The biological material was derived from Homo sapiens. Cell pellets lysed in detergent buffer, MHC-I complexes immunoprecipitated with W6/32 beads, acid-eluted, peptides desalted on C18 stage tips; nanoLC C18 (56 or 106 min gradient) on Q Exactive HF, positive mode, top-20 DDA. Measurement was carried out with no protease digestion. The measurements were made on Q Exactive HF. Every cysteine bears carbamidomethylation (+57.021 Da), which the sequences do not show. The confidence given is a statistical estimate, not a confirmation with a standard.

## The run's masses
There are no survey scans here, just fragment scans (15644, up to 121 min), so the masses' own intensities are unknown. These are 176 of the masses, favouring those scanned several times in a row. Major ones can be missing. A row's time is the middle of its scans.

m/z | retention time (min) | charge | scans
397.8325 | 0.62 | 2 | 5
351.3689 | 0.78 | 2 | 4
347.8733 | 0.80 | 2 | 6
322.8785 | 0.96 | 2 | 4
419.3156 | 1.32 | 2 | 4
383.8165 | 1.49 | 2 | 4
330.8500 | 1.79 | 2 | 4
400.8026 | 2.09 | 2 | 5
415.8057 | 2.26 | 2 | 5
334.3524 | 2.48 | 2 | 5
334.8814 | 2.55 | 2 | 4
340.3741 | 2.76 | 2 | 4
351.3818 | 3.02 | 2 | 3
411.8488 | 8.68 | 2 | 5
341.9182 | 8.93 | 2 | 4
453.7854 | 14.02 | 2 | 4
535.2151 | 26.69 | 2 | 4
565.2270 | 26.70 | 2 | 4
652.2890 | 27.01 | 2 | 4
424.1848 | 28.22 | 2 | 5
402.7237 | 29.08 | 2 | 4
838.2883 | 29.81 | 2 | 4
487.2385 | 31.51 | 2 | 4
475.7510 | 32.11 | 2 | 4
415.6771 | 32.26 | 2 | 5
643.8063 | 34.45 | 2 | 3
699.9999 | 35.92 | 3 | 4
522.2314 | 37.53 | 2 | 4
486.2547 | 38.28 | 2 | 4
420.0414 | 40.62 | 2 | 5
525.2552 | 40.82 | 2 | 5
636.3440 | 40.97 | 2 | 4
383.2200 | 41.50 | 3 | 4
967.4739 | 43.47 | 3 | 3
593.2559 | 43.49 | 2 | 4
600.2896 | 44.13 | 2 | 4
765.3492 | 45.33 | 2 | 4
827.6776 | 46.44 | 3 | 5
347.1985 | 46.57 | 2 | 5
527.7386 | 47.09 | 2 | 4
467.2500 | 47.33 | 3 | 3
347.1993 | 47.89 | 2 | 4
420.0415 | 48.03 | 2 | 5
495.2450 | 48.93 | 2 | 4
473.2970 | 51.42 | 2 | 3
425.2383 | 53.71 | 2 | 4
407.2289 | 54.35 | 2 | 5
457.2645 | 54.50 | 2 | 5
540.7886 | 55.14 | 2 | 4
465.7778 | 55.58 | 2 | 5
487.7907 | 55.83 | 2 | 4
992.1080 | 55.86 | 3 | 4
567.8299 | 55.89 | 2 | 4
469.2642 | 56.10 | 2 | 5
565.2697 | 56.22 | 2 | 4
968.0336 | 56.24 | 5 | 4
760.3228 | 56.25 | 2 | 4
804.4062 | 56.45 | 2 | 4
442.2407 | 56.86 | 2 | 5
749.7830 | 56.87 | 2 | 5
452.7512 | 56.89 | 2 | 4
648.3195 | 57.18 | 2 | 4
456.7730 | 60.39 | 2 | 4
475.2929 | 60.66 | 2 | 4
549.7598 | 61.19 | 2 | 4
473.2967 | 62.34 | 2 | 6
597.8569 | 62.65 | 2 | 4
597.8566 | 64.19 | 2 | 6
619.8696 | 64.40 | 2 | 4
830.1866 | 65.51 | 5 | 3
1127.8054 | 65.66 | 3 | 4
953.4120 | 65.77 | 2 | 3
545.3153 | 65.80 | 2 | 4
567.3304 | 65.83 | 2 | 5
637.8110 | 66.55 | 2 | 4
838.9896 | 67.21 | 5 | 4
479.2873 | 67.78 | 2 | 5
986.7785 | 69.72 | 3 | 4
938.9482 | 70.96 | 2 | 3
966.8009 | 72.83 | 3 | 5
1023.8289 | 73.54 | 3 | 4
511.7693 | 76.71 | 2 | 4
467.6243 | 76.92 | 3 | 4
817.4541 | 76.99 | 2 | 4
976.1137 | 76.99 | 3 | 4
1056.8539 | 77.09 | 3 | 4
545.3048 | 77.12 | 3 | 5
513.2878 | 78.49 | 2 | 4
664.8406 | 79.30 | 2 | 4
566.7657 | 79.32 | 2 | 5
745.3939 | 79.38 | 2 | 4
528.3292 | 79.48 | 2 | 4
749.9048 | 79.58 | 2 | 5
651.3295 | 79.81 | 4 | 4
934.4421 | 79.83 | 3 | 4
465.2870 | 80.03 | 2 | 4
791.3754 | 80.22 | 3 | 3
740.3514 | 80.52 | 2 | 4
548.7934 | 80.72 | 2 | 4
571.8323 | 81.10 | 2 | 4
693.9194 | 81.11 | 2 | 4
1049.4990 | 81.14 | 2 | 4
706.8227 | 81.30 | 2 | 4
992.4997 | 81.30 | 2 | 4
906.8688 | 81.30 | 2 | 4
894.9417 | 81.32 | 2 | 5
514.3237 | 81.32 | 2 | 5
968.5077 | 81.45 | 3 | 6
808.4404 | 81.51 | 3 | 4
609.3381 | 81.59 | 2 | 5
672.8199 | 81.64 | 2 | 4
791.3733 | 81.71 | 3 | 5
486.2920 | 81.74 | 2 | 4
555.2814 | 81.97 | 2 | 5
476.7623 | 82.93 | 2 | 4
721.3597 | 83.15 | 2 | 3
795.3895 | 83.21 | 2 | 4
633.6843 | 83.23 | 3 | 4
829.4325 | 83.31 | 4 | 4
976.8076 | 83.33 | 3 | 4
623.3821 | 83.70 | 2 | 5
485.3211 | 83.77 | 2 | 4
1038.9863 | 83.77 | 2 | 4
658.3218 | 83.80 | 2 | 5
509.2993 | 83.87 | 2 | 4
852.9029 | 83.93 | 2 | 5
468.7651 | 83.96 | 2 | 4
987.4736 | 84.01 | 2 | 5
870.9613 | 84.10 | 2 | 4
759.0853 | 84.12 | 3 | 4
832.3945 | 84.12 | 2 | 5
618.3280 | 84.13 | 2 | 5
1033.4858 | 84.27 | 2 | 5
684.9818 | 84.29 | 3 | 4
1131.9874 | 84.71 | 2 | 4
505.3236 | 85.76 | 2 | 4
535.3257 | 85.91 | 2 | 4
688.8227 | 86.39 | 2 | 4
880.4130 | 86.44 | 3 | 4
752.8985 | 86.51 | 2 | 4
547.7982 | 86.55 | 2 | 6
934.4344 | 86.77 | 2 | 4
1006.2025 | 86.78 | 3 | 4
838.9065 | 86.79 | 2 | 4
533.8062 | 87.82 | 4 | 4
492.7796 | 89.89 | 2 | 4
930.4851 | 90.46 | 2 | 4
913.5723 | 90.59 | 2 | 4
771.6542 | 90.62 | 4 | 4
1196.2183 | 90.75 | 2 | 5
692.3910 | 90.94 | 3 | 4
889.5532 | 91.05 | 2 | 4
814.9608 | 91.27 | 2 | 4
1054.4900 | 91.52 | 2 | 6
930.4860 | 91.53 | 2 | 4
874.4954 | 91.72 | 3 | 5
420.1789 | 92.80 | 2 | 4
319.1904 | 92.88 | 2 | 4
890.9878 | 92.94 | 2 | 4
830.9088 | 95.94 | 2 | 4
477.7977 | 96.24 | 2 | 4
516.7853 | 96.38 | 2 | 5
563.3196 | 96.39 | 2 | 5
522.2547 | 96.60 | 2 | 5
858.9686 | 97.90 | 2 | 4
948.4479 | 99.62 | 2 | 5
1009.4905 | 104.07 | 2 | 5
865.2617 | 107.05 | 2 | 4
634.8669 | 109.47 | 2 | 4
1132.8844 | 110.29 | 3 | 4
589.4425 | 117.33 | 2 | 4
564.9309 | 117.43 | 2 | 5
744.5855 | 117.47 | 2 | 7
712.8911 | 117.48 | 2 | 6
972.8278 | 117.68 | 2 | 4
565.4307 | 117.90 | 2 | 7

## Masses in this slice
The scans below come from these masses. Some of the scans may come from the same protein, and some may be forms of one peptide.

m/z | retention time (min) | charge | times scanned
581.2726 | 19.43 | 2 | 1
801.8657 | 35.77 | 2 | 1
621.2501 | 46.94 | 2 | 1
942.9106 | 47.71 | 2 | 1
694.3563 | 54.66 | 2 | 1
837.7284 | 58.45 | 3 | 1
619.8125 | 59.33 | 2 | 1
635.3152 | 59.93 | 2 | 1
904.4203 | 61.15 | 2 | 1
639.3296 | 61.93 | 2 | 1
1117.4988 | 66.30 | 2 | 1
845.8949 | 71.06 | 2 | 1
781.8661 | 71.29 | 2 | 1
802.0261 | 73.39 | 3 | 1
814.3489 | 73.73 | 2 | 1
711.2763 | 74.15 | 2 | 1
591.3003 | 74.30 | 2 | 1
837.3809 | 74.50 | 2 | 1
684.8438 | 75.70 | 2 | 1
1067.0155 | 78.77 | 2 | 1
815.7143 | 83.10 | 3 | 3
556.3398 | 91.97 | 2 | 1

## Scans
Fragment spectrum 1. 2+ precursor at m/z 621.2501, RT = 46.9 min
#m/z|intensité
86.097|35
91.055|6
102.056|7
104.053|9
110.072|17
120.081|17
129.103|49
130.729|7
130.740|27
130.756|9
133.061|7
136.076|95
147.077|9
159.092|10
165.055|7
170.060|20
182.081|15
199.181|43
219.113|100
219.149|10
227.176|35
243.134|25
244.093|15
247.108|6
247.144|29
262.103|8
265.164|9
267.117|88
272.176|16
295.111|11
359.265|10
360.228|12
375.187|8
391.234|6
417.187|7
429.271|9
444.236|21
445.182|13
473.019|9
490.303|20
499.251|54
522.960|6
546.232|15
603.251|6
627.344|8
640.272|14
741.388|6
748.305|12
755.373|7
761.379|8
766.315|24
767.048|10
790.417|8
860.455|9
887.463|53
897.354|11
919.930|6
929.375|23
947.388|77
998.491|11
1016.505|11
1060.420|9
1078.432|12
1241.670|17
Putative IDs:
1. YMSGYHTGYY 99%
Marked peaks:
182.08,y1
640.27,y5
947.39,y8
1078.43,y9
295.11,b2
897.35,b8
1060.42,b9
929.38,y8-H2O
267.12,a2
445.18,internal SGYH
104.05,imm M
110.07,imm H
136.08,imm Y

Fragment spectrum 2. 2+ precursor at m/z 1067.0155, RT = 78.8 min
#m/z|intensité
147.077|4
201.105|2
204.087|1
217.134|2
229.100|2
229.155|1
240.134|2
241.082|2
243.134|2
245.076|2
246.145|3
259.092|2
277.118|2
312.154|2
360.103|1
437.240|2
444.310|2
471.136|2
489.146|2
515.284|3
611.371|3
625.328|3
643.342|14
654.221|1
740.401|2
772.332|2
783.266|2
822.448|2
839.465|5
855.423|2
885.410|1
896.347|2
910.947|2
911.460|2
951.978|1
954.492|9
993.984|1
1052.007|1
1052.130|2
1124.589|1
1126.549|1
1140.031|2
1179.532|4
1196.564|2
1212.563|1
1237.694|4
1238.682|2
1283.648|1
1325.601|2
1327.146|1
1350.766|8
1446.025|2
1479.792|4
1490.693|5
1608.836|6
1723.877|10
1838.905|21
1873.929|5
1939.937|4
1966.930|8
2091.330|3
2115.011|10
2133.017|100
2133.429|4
Putative IDs:
1. [Acetyl]-SEKKQPVDLGLLEEDDEF 99%
Marked peaks:
654.22,y5
783.27,y6
896.35,y7
1179.53,y10
1490.69,y13
259.09,b2
515.28,b4
643.34,b5
740.40,b6
839.47,b7
954.49,b8
1124.59,b10
1237.69,b11
1350.77,b12
1479.79,b13
1608.84,b14
1723.88,b15
1838.91,b16
277.12,y2-H2O
993.98,y17-NH3^2
241.08,b2-H2O
625.33,b5-H2O
822.45,b7-NH3
910.95,b16-H2O^2
2133.02,precursor
312.15,internal PVD
360.10,internal EDD
489.15,internal EEDD

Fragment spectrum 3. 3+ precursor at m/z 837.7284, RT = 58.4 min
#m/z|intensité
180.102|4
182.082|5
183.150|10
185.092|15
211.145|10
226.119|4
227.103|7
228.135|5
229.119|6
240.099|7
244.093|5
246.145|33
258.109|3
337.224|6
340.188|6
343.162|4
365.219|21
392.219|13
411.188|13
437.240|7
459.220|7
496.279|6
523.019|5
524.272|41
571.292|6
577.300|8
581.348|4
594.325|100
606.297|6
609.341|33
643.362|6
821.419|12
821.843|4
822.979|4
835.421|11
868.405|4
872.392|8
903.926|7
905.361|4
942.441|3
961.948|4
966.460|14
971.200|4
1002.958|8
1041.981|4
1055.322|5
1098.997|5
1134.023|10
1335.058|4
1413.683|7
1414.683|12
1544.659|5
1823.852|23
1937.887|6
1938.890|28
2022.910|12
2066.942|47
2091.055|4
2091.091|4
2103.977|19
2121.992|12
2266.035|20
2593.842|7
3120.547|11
Putative IDs:
1. SPPELPDVMKPQDSGSSANEQAVQ 90%
Marked peaks:
246.15,y2
185.09,b2
411.19,b4
524.27,b5
835.42,b8
966.46,b9
1823.85,b18
1937.89,b19
2066.94,b20
2266.04,b22
228.14,y2-H2O
229.12,y2-NH3
868.41,b17-NH3^2
496.28,a5
340.19,internal PEL
437.24,internal PPEL
571.29,internal PDVMK

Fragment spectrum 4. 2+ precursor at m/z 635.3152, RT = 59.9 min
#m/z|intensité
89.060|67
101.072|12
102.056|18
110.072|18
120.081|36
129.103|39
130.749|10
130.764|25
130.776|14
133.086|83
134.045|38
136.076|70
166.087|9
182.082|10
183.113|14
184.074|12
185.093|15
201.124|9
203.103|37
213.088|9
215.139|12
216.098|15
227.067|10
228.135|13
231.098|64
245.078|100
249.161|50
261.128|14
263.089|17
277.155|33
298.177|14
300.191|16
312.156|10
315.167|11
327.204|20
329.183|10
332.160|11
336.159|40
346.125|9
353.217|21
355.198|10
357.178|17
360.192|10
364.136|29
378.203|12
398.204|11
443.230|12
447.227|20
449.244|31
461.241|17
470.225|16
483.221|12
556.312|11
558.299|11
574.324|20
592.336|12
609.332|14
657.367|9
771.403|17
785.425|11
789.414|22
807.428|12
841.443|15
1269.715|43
Putative IDs:
1. YLTTLSQVTED 99%
Marked peaks:
134.05,y1
263.09,y2
364.14,y3
277.16,b2
378.20,b3
592.34,b5
807.43,b7
245.08,y2-H2O
346.13,y3-H2O
360.19,b3-H2O
461.24,b4-H2O
574.32,b5-H2O
789.41,b7-H2O
249.16,a2
315.17,internal SQV
329.18,internal LSQ
101.07,imm Q
102.06,imm E
136.08,imm Y

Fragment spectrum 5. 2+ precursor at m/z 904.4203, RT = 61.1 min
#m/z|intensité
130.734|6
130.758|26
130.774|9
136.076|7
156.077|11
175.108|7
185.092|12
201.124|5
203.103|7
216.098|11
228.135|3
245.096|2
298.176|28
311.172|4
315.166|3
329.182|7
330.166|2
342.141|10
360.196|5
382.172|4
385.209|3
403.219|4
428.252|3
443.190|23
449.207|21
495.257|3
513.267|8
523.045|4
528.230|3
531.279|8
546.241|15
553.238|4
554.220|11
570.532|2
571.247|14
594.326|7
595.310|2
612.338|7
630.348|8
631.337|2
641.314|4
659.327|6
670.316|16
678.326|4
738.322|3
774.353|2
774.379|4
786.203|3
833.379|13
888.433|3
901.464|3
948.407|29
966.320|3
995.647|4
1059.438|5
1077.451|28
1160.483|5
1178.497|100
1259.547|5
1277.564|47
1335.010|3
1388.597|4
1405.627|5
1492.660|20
Putative IDs:
1. TTLSQVTEDYVQTGEH 99%
Marked peaks:
156.08,y1
342.14,y3
443.19,y4
571.25,y5
670.32,y6
833.38,y7
948.41,y8
1077.45,y9
1178.50,y10
1277.56,y11
1405.63,y12
1492.66,y13
203.10,b2
403.22,b4
531.28,b5
630.35,b6
553.24,y5-H2O
554.22,y5-NH3
1059.44,y9-H2O
1160.48,y10-H2O
1259.55,y11-H2O
1388.60,y12-NH3
738.32,y13-NH3^2
185.09,b2-H2O
298.18,b3-H2O
385.21,b4-H2O
513.27,b5-H2O
612.34,b6-H2O
175.11,a2
201.12,internal LS
216.10,internal SQ
228.14,internal QV
311.17,internal LSQ-H2O
315.17,internal SQV
329.18,internal LSQ
330.17,internal VTE
428.25,internal LSQV
136.08,imm Y

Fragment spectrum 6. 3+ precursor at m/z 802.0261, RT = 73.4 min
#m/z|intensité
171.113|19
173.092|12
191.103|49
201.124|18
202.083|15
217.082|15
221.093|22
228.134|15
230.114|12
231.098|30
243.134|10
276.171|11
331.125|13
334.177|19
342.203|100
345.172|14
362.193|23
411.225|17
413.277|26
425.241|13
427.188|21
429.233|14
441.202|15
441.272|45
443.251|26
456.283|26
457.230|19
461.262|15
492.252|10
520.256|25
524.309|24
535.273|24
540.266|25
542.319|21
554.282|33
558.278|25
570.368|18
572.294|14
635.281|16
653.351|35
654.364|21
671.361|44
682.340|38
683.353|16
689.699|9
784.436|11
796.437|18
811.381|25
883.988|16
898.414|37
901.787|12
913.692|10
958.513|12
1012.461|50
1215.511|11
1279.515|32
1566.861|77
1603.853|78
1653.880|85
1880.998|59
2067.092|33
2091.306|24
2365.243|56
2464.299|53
Putative IDs:
1. YGLWDTNDEQGLNSEFKSETA 99%
Marked peaks:
191.10,y2
535.27,y5
682.34,y6
811.38,y7
898.41,y8
1012.46,y9
221.09,b2
334.18,b3
520.26,b4
635.28,b5
1279.52,b11
173.09,y2-H2O
441.20,y8-NH3^2
331.13,internal DTN

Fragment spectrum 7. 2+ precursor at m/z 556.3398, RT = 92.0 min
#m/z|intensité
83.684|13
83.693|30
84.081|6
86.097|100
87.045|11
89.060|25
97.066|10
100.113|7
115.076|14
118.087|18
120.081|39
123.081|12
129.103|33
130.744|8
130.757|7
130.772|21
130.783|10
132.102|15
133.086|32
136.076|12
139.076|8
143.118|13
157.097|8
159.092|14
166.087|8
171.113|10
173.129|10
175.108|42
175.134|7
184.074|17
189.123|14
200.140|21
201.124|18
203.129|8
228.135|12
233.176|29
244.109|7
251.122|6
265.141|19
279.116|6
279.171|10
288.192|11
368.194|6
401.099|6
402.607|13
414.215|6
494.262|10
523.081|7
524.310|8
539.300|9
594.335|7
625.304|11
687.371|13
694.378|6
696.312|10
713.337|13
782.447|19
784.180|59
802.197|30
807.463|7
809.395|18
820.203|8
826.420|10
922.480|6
Putative IDs: none found

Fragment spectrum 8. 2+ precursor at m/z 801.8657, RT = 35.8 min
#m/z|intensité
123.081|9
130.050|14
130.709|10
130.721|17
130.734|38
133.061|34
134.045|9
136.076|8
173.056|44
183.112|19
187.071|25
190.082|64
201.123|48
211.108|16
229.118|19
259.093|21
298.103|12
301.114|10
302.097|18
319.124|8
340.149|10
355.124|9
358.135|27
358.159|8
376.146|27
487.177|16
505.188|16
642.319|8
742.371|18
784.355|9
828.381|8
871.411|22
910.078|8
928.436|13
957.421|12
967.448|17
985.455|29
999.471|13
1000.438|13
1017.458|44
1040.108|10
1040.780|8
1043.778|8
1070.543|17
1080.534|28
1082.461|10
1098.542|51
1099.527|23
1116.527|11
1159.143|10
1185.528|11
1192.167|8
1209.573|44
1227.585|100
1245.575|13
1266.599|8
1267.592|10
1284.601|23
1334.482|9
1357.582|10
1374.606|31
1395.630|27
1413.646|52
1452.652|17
Putative IDs:
1. EVEEVREGGIEGEGN 99%
Marked peaks:
133.06,y1
190.08,y2
319.12,y3
376.15,y4
505.19,y5
1017.46,y10
1116.53,y11
1245.58,y12
1374.61,y13
229.12,b2
358.16,b3
742.37,b6
871.41,b7
928.44,b8
985.46,b9
1098.54,b10
1227.59,b11
1284.60,b12
1413.65,b13
173.06,y2-NH3
301.11,y3-H2O
302.10,y3-NH3
358.14,y4-H2O
487.18,y5-H2O
1000.44,y10-NH3
1357.58,y13-NH3
211.11,b2-H2O
340.15,b3-H2O
967.45,b9-H2O
1080.53,b10-H2O
1209.57,b11-H2O
1266.60,b12-H2O
1395.63,b13-H2O
1452.65,b14-H2O
201.12,a2
1070.54,a10
187.07,internal EG
259.09,internal EE
1267.59,b12-H2O isotope

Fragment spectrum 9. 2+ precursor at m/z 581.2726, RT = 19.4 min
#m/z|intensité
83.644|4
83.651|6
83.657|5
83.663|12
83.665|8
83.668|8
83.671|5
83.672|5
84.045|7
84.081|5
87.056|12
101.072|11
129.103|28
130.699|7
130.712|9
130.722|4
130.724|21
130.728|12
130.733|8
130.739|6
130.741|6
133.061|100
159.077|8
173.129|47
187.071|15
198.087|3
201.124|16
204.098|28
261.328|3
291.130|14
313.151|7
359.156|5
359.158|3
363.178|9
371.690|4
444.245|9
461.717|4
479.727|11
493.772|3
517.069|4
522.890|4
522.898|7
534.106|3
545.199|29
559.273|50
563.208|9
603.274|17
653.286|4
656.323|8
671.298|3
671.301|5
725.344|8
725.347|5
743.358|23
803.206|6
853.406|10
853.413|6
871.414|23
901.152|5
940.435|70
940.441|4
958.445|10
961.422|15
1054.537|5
Putative IDs:
1. SLKDDPSQSAN 99%
Marked peaks:
133.06,y1
204.10,y2
291.13,y3
603.27,y6
961.42,y9
201.12,b2
444.25,b4
559.27,b5
656.32,b6
743.36,b7
871.41,b8
958.45,b9
479.73,b9^2
187.07,y2-NH3
725.35,b7-H2O
363.18,b7-H2O^2
853.41,b8-H2O
940.44,b9-H2O
173.13,a2
159.08,internal SA
313.15,internal PSQ
359.16,internal KDD
84.05,imm Q-NH3
84.08,imm K-NH3
87.06,imm N
101.07,imm Q

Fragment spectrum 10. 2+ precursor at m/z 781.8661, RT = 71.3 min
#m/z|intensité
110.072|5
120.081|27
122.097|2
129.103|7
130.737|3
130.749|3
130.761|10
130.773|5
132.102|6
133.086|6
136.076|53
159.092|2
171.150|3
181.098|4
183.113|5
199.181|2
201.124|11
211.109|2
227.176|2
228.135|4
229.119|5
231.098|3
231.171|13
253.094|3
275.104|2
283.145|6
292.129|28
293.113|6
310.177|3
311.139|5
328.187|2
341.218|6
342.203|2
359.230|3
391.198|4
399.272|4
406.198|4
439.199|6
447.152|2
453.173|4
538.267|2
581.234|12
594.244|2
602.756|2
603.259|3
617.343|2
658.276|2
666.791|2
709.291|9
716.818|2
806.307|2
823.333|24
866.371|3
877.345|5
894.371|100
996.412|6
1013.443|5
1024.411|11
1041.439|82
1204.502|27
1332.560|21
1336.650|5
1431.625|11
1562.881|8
Putative IDs:
1. HDEAQQNAFYQVL 99%
Marked peaks:
132.10,y1
231.17,y2
359.23,y3
253.09,b2
453.17,b4
581.23,b5
709.29,b6
823.33,b7
894.37,b8
1041.44,b9
1204.50,b10
602.76,b10^2
1332.56,b11
666.79,b11^2
1431.63,b12
341.22,y3-H2O
342.20,y3-NH3
806.31,b7-NH3
877.35,b8-NH3
1024.41,b9-NH3
594.24,b10-NH3^2
658.28,b11-NH3^2
866.37,a8
1013.44,a9
228.14,internal QV
283.15,internal FY-CO
292.13,internal YQ
311.14,internal FY
391.20,internal YQV
439.20,internal FYQ
538.27,internal FYQV
110.07,imm H
120.08,imm F
136.08,imm Y

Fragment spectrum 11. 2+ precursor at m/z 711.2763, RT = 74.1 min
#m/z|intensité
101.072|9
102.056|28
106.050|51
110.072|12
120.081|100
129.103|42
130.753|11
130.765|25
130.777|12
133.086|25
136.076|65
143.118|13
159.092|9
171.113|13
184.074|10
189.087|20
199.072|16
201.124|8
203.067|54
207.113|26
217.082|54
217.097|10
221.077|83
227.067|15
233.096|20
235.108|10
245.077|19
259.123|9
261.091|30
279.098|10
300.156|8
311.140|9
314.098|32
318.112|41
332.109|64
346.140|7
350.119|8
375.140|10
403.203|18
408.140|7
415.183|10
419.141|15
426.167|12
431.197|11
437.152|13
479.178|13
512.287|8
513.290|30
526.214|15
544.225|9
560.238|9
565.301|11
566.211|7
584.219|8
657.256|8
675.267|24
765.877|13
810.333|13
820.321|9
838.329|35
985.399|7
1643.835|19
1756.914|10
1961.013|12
Putative IDs:
1. MEGLEDYFSEDS 99%
Marked peaks:
106.05,y1
221.08,y2
350.12,y3
437.15,y4
584.22,y5
261.09,b2
318.11,b3
431.20,b4
560.24,b5
675.27,b6
838.33,b7
985.40,b8
203.07,y2-H2O
332.11,y3-H2O
419.14,y4-H2O
566.21,y5-H2O
657.26,b6-H2O
820.32,b7-H2O
233.10,a2
403.20,a4
810.33,a7
143.12,internal GL-CO
171.11,internal GL
189.09,internal SE-CO
199.07,internal SE-H2O
207.11,internal FS-CO
217.08,internal SE
217.10,internal FS-H2O
227.07,internal ED-H2O
235.11,internal FS
245.08,internal ED
279.10,internal DY
300.16,internal EGL
311.14,internal YF
408.14,internal EDY
415.18,internal GLED
426.17,internal DYF
479.18,internal FSED
102.06,imm E
120.08,imm F
136.08,imm Y

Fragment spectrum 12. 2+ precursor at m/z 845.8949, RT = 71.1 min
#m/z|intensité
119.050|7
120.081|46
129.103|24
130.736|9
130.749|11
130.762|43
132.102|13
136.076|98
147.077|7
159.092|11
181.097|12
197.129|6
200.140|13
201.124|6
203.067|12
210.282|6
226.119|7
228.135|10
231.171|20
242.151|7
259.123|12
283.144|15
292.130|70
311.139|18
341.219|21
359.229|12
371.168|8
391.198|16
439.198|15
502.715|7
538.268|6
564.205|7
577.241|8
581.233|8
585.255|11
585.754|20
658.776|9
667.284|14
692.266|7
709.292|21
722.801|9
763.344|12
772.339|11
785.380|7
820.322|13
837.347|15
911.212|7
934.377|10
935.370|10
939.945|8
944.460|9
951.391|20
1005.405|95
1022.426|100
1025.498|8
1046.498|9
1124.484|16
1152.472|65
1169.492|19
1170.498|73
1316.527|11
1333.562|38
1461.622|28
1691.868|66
Relative to scan 10, the neutral mass is about 128.06 Da heavier. The peaks in common include that scan's y1, y2 and y3. Shifted by that mass: that scan's b4 to 581.23 (b5 here), b5 to 709.29 (b6 here), b6 to 837.35 (b7 here), b7 to 951.39 (b8 here), b8 to 1022.43 (b9 here).
Putative IDs:
1. QHDEAQQNAFYQVL 99%
Marked peaks:
132.10,y1
231.17,y2
359.23,y3
581.23,b5
709.29,b6
837.35,b7
951.39,b8
1022.43,b9
1169.49,b10
585.26,b10^2
341.22,y3-H2O
564.21,b5-NH3
692.27,b6-NH3
820.32,b7-NH3
934.38,b8-NH3
1005.41,b9-NH3
502.72,b9-H2O^2
1152.47,b10-NH3
200.14,internal QV-CO
228.14,internal QV
283.14,internal FY-CO
292.13,internal YQ
311.14,internal FY
371.17,internal QQN
391.20,internal YQV
439.20,internal FYQ
538.27,internal FYQV
120.08,imm F
136.08,imm Y

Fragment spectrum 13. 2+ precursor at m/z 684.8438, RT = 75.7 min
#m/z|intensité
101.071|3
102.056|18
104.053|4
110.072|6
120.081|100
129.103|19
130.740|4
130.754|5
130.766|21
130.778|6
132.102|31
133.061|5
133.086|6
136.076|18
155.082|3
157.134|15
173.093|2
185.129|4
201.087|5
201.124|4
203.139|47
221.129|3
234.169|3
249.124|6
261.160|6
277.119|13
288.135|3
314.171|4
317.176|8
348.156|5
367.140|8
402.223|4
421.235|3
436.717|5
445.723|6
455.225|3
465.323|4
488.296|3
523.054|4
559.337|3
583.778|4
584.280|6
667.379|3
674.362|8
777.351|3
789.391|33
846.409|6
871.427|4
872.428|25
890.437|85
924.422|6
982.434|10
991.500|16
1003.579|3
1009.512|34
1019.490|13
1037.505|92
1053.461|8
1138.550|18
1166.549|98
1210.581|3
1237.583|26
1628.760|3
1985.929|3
Putative IDs:
1. LAFRADDTFEAL 80%
2. LARFADDTFEAL 15%
The order of two neighbouring residues is in doubt.
Marked peaks (first sequence):
132.10,y1
203.14,y2
185.13,b2
488.30,b4
559.34,b5
674.36,b6
789.39,b7
890.44,b8
445.72,b8^2
1037.51,b9
1166.55,b10
583.78,b10^2
1237.58,b11
314.17,y3-H2O
872.43,b8-H2O
436.72,b8-H2O^2
1019.49,b9-H2O
157.13,a2
1009.51,a9
1138.55,a10
173.09,internal EA-CO
201.09,internal EA
221.13,internal TF-CO
249.12,internal TF
277.12,internal FE
348.16,internal FEA
102.06,imm E
120.08,imm F

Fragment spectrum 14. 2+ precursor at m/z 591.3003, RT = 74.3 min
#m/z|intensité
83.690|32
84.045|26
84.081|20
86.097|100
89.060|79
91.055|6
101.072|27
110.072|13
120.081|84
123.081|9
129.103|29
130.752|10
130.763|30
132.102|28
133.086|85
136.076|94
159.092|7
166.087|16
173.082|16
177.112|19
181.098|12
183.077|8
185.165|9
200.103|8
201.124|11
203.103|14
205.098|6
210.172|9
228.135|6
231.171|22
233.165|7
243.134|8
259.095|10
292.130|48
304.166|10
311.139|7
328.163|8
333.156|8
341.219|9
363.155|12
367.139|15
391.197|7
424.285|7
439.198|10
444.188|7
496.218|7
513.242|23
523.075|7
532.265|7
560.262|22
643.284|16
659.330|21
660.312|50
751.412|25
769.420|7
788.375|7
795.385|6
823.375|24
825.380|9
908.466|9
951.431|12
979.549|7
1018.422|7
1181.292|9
Against scan 10, this peptide measures about 381.13 Da lighter. Recurring here: scan 10's y1 and y2. Shifted by that mass: that scan's b5 to 200.10 (b2 here), b6 to 328.16 (b3 here), b8 to 513.24 (b5 here), b9 to 660.31 (b6 here), b10 to 823.38 (b7 here).
Putative IDs:
1. AQQNAFYQVL 99%
Marked peaks:
132.10,y1
231.17,y2
200.10,b2
328.16,b3
513.24,b5
660.31,b6
823.38,b7
951.43,b8
341.22,y3-H2O
183.08,b2-NH3
311.14,b3-NH3
496.22,b5-NH3
643.28,b6-NH3
795.39,a7
333.16,internal NAF
391.20,internal YQV
439.20,internal FYQ
84.05,imm Q-NH3
86.10,imm L/I
101.07,imm Q
120.08,imm F
136.08,imm Y

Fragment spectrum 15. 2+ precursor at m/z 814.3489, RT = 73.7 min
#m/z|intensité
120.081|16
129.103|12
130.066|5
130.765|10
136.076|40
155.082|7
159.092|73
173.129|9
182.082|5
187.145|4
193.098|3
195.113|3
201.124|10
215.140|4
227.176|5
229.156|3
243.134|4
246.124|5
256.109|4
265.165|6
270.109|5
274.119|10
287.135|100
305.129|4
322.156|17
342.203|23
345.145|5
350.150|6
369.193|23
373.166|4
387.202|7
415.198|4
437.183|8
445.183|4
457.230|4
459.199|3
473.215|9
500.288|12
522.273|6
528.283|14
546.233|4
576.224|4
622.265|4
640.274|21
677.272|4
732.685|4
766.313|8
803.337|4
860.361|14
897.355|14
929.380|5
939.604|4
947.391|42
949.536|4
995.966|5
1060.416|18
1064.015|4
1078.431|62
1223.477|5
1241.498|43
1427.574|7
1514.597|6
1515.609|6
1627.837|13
Relative to scan 1, this peptide measures about 386.20 Da heavier. Recurring here: that scan's y1, y5, y8 and y9.
Putative IDs:
1. ISWYMSGYHTGYY 99%
Marked peaks:
182.08,y1
345.15,y2
640.27,y5
803.34,y6
860.36,y7
947.39,y8
1078.43,y9
1241.50,y10
1427.57,y11
1514.60,y12
201.12,b2
387.20,b3
622.27,y5-H2O
929.38,y8-H2O
1060.42,y9-H2O
1223.48,y10-H2O
369.19,b3-H2O
173.13,a2
246.12,internal SW-CO
256.11,internal SW-H2O
274.12,internal SW
322.16,internal WY-CO
350.15,internal WY
437.18,internal SWY
445.18,internal SGYH
459.20,internal GYHT
136.08,imm Y
159.09,imm W
1515.61,y12 isotope

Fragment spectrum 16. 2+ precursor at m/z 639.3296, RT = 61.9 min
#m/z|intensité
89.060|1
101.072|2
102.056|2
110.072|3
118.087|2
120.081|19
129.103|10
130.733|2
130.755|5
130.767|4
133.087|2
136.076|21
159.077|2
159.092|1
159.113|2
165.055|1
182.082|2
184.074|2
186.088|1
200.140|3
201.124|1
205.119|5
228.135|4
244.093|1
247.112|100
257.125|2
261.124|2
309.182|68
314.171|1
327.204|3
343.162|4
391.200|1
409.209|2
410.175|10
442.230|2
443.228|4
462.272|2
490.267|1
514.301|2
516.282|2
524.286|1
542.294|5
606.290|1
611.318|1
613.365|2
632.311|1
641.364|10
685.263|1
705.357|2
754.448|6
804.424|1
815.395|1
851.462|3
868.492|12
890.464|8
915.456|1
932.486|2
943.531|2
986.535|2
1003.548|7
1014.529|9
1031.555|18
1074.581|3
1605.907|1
Putative IDs:
1. AKQDVVLNYPM 99%
Marked peaks:
247.11,y2
410.18,y3
200.14,b2
443.23,b4
542.29,b5
641.36,b6
754.45,b7
868.49,b8
1031.56,b9
516.28,b9^2
524.29,b5-H2O
851.46,b8-NH3
1014.53,b9-NH3
514.30,a5
613.37,a6
228.14,internal LN
244.09,internal QD
261.12,internal YP
314.17,internal DVV
327.20,internal VLN
343.16,internal QDV
391.20,internal LNY
442.23,internal QDVV
490.27,internal VLNY
101.07,imm Q
136.08,imm Y

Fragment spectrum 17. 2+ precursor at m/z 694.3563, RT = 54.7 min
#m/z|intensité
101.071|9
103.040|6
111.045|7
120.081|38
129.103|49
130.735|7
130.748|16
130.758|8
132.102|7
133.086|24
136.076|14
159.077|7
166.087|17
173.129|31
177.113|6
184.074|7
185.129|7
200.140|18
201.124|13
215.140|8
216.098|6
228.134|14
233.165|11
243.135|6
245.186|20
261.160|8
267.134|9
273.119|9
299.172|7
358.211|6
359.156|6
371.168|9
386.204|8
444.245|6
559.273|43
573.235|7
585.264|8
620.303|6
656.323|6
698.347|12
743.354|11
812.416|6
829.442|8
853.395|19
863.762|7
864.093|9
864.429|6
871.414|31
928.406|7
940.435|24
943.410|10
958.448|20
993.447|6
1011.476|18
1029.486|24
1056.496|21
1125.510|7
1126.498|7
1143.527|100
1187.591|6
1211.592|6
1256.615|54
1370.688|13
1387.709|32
Against scan 9, the neutral mass is about 226.17 Da heavier. Shared peaks include scan 9's b2, b4, b5, b6, b7, b8 and b9. Moved by the same mass: scan 9's y6 to 829.44 (y8 here), y9 to 1187.59 (y11 here).
Putative IDs:
1. SLKDDPSQSANLL 99%
Marked peaks:
132.10,y1
245.19,y2
829.44,y8
1187.59,y11
201.12,b2
444.25,b4
559.27,b5
656.32,b6
743.35,b7
871.41,b8
958.45,b9
1029.49,b10
1143.53,b11
1256.62,b12
812.42,y8-NH3
940.44,b9-H2O
1011.48,b10-H2O
1125.51,b11-H2O
1126.50,b11-NH3
620.30,b12-NH3^2
173.13,a2
1387.71,precursor
159.08,internal SA
200.14,internal NL-CO
216.10,internal SQ
228.13,internal NL
273.12,internal SAN
299.17,internal ANL
359.16,internal KDD
386.20,internal SANL
585.26,internal PSQSAN
101.07,imm Q

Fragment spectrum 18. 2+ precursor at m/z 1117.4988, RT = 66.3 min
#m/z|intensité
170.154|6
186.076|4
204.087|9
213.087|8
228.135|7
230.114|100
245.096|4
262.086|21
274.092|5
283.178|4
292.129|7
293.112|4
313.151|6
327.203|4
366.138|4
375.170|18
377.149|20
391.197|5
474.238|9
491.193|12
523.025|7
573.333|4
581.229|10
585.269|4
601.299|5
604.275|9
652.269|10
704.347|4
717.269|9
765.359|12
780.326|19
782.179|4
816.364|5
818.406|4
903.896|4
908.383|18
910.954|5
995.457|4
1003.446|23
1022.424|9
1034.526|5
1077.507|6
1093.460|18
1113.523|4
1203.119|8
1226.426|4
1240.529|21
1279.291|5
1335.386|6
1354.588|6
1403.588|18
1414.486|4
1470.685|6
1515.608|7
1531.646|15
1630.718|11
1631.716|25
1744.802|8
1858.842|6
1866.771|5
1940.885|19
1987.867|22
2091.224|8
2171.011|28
Putative IDs:
1. AQHDEAQQNAFYQVLNM[Oxidation]PN 99%
Marked peaks:
230.11,y2
377.15,y3
491.19,y4
604.28,y5
581.23,b5
652.27,b6
780.33,b7
908.38,b8
1022.42,b9
1093.46,b10
1240.53,b11
1403.59,b12
1531.65,b13
1630.72,b14
213.09,y2-NH3
313.15,y3-CH4SO
1940.89,b17-CH4SO
1987.87,b17-NH3
228.14,internal QV
245.10,internal M[Oxidation]P
262.09,internal NM[Oxidation]
292.13,internal YQ
327.20,internal VLN
375.17,internal LNM[Oxidation]
391.20,internal YQV
474.24,internal VLNM[Oxidation]

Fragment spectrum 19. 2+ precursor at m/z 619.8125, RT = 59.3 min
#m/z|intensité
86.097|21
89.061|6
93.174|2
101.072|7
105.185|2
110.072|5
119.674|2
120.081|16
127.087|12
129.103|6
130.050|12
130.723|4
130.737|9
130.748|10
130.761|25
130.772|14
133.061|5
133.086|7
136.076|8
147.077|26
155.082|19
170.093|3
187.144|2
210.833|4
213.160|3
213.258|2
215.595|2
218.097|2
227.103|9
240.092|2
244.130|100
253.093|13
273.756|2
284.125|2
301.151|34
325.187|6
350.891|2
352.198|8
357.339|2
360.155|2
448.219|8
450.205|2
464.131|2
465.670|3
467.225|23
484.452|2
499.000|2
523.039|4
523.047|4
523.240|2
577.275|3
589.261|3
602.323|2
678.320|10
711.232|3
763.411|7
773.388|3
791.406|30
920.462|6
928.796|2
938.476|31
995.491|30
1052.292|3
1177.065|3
Putative IDs:
1. TLHDPNIFGPQ 99%
Marked peaks:
147.08,y1
244.13,y2
301.15,y3
448.22,y4
352.20,b3
467.23,b4
678.32,b6
791.41,b7
938.48,b8
995.49,b9
130.05,y1-NH3
227.10,y2-NH3
284.13,y3-NH3
773.39,b7-H2O
920.46,b8-H2O
187.14,a2
763.41,a7
127.09,internal GP-CO
155.08,internal GP
253.09,internal HD
325.19,internal PNI
86.10,imm L/I
101.07,imm Q
110.07,imm H
120.08,imm F

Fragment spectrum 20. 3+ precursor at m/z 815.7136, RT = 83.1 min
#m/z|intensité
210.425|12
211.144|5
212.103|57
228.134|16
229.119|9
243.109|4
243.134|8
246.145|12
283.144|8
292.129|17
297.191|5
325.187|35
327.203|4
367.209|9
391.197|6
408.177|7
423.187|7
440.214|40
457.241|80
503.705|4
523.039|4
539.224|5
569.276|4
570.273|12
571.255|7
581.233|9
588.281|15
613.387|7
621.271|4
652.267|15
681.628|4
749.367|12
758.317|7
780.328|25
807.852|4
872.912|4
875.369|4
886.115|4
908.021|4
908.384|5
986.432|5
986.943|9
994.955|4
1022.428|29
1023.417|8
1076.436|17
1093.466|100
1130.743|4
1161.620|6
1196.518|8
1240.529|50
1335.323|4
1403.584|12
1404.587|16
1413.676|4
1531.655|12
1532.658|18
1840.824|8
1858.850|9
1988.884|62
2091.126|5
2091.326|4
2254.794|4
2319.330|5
Against scan 18, the neutral mass is about 211.14 Da heavier. The peaks in common include scan 18's b6, b7, b8, b9, b10, b11, b12 and b13. Moved by the same mass: scan 18's y3 to 588.28 (y5 here).
Putative IDs:
1. AQHDEAQQNAFYQVLNMPNLN 99%
Marked peaks:
246.15,y2
457.24,y4
588.28,y5
581.23,b5
652.27,b6
780.33,b7
908.38,b8
1022.43,b9
1093.47,b10
1240.53,b11
1403.58,b12
1531.66,b13
1988.88,b17
994.96,b17^2
228.13,y2-H2O
229.12,y2-NH3
440.21,y4-NH3
571.26,y5-NH3
1076.44,b10-NH3
1840.82,b16-NH3
986.43,b17-NH3^2
212.10,internal PN
243.11,internal QN
292.13,internal YQ
325.19,internal PNL
327.20,internal VLN
391.20,internal YQV
1404.59,b12 isotope
1532.66,b13 isotope

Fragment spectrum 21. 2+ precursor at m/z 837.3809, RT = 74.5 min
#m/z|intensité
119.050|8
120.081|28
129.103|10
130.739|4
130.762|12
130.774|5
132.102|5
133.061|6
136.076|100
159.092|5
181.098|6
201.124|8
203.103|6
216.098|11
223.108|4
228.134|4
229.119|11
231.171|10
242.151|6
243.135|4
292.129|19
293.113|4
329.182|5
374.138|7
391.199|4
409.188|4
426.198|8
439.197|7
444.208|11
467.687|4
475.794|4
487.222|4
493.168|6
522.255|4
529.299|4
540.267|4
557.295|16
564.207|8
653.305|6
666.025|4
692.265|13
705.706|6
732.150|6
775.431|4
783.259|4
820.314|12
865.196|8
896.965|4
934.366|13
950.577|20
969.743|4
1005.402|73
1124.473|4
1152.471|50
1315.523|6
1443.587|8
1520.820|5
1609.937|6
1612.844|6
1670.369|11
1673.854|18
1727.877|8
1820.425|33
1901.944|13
Against scan 12, this peptide measures about 17.03 Da lighter. Recurring here: that scan's y1 and y2. Moved by the same mass: scan 12's b5 to 564.21, b6 to 692.27, b8 to 934.37, b9 to 1005.40, b10 to 1152.47.
Putative IDs:
1. [Gln->pyro-Glu]-QHDEAQQNAFYQVL 99%
Marked peaks:
132.10,y1
231.17,y2
493.17,b4
564.21,b5
692.27,b6
934.37,b8
467.69,b8^2
1005.40,b9
1152.47,b10
1315.52,b11
1443.59,b12
1124.47,a10
228.13,internal QV
292.13,internal YQ
391.20,internal YQV
439.20,internal FYQ
120.08,imm F
136.08,imm Y

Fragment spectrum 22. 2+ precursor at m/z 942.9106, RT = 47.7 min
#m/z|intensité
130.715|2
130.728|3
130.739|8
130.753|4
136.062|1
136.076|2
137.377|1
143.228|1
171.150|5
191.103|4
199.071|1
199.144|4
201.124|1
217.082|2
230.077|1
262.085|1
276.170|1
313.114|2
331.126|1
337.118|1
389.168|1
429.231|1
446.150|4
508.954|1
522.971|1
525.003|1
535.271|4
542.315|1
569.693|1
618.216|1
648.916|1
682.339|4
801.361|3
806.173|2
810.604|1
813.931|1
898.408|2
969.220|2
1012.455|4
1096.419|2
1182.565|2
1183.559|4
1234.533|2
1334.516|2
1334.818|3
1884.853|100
Compared with scan 6, the neutral mass is about 519.25 Da lighter. The peaks in common include scan 6's y2, y5, y6, y8 and y9.
Putative IDs:
1. DTNDEQGLNSEFKSETA 99%
Marked peaks:
191.10,y2
535.27,y5
682.34,y6
898.41,y8
1012.46,y9
1182.57,y11
217.08,b2
331.13,b3
446.15,b4
389.17,y4-H2O
199.07,b2-H2O
313.11,b3-H2O

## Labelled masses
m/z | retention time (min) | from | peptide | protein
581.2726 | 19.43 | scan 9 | SLKDDPSQSAN | spa of Staphylococcus aureus, a contaminant
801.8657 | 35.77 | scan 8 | EVEEVREGGIEGEGN | ZNF326
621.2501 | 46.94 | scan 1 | YMSGYHTGYY | SMN1
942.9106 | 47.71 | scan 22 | DTNDEQGLNSEFKSETA | YLPM1
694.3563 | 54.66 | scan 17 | SLKDDPSQSANLL | spa of Staphylococcus aureus, a contaminant
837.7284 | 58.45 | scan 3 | SPPELPDVMKPQDSGSSANEQAVQ | ELOB
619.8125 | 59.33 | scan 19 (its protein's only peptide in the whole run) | TLHDPNIFGPQ | RANGRF (rests on one peptide)
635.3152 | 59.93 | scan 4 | YLTTLSQVTED | FDFT1
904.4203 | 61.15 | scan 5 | TTLSQVTEDYVQTGEH | FDFT1
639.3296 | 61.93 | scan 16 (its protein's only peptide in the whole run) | AKQDVVLNYPM | EFTUD2 (rests on one peptide)
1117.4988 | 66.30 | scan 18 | AQHDEAQQNAFYQVLNM[Oxidation]PN | spa of Staphylococcus aureus, a contaminant
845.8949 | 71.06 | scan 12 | QHDEAQQNAFYQVL | spa of Staphylococcus aureus, a contaminant
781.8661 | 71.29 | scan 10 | HDEAQQNAFYQVL | spa of Staphylococcus aureus, a contaminant
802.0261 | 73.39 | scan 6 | YGLWDTNDEQGLNSEFKSETA | YLPM1
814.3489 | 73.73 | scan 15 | ISWYMSGYHTGYY | SMN1
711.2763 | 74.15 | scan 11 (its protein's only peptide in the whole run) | MEGLEDYFSEDS | PRIM2 (rests on one peptide)
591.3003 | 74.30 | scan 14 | AQQNAFYQVL | spa of Staphylococcus aureus, a contaminant
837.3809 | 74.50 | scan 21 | [Gln->pyro-Glu]-QHDEAQQNAFYQVL | spa of Staphylococcus aureus, a contaminant
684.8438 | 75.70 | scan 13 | LAFRADDTFEAL (uncertain) | ELOB, if the peptide is right
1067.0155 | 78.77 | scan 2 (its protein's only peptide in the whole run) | [Acetyl]-SEKKQPVDLGLLEEDDEF | SEM1 (rests on one peptide)
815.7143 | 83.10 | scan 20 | AQHDEAQQNAFYQVLNMPNLN | spa of Staphylococcus aureus, a contaminant
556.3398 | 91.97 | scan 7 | not assigned | -

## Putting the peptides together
- Scans 1 and 15: 2 peptides of Survival motor neuron protein (SMN1, Q16637). These scans cover residues 265-277 of its 294 residues.
- Scans 4 and 5: 2 peptides of Squalene synthase (FDFT1, P37268). These scans cover residues 400-417 of its 417 residues.
- Scans 6 and 22: 2 peptides of YLP motif-containing protein 1 (YLPM1, P49750). These scans cover residues 1580-1600 of its 2146 residues.
- Scans 9, 10, 12, 14, 17, 18, 20 and 21: 7 peptides of Immunoglobulin G-binding protein A (spa, P38507, Staphylococcus aureus), a common contaminant. These scans cover residues 37-57, 67-77 and 186-198 of its 508 residues.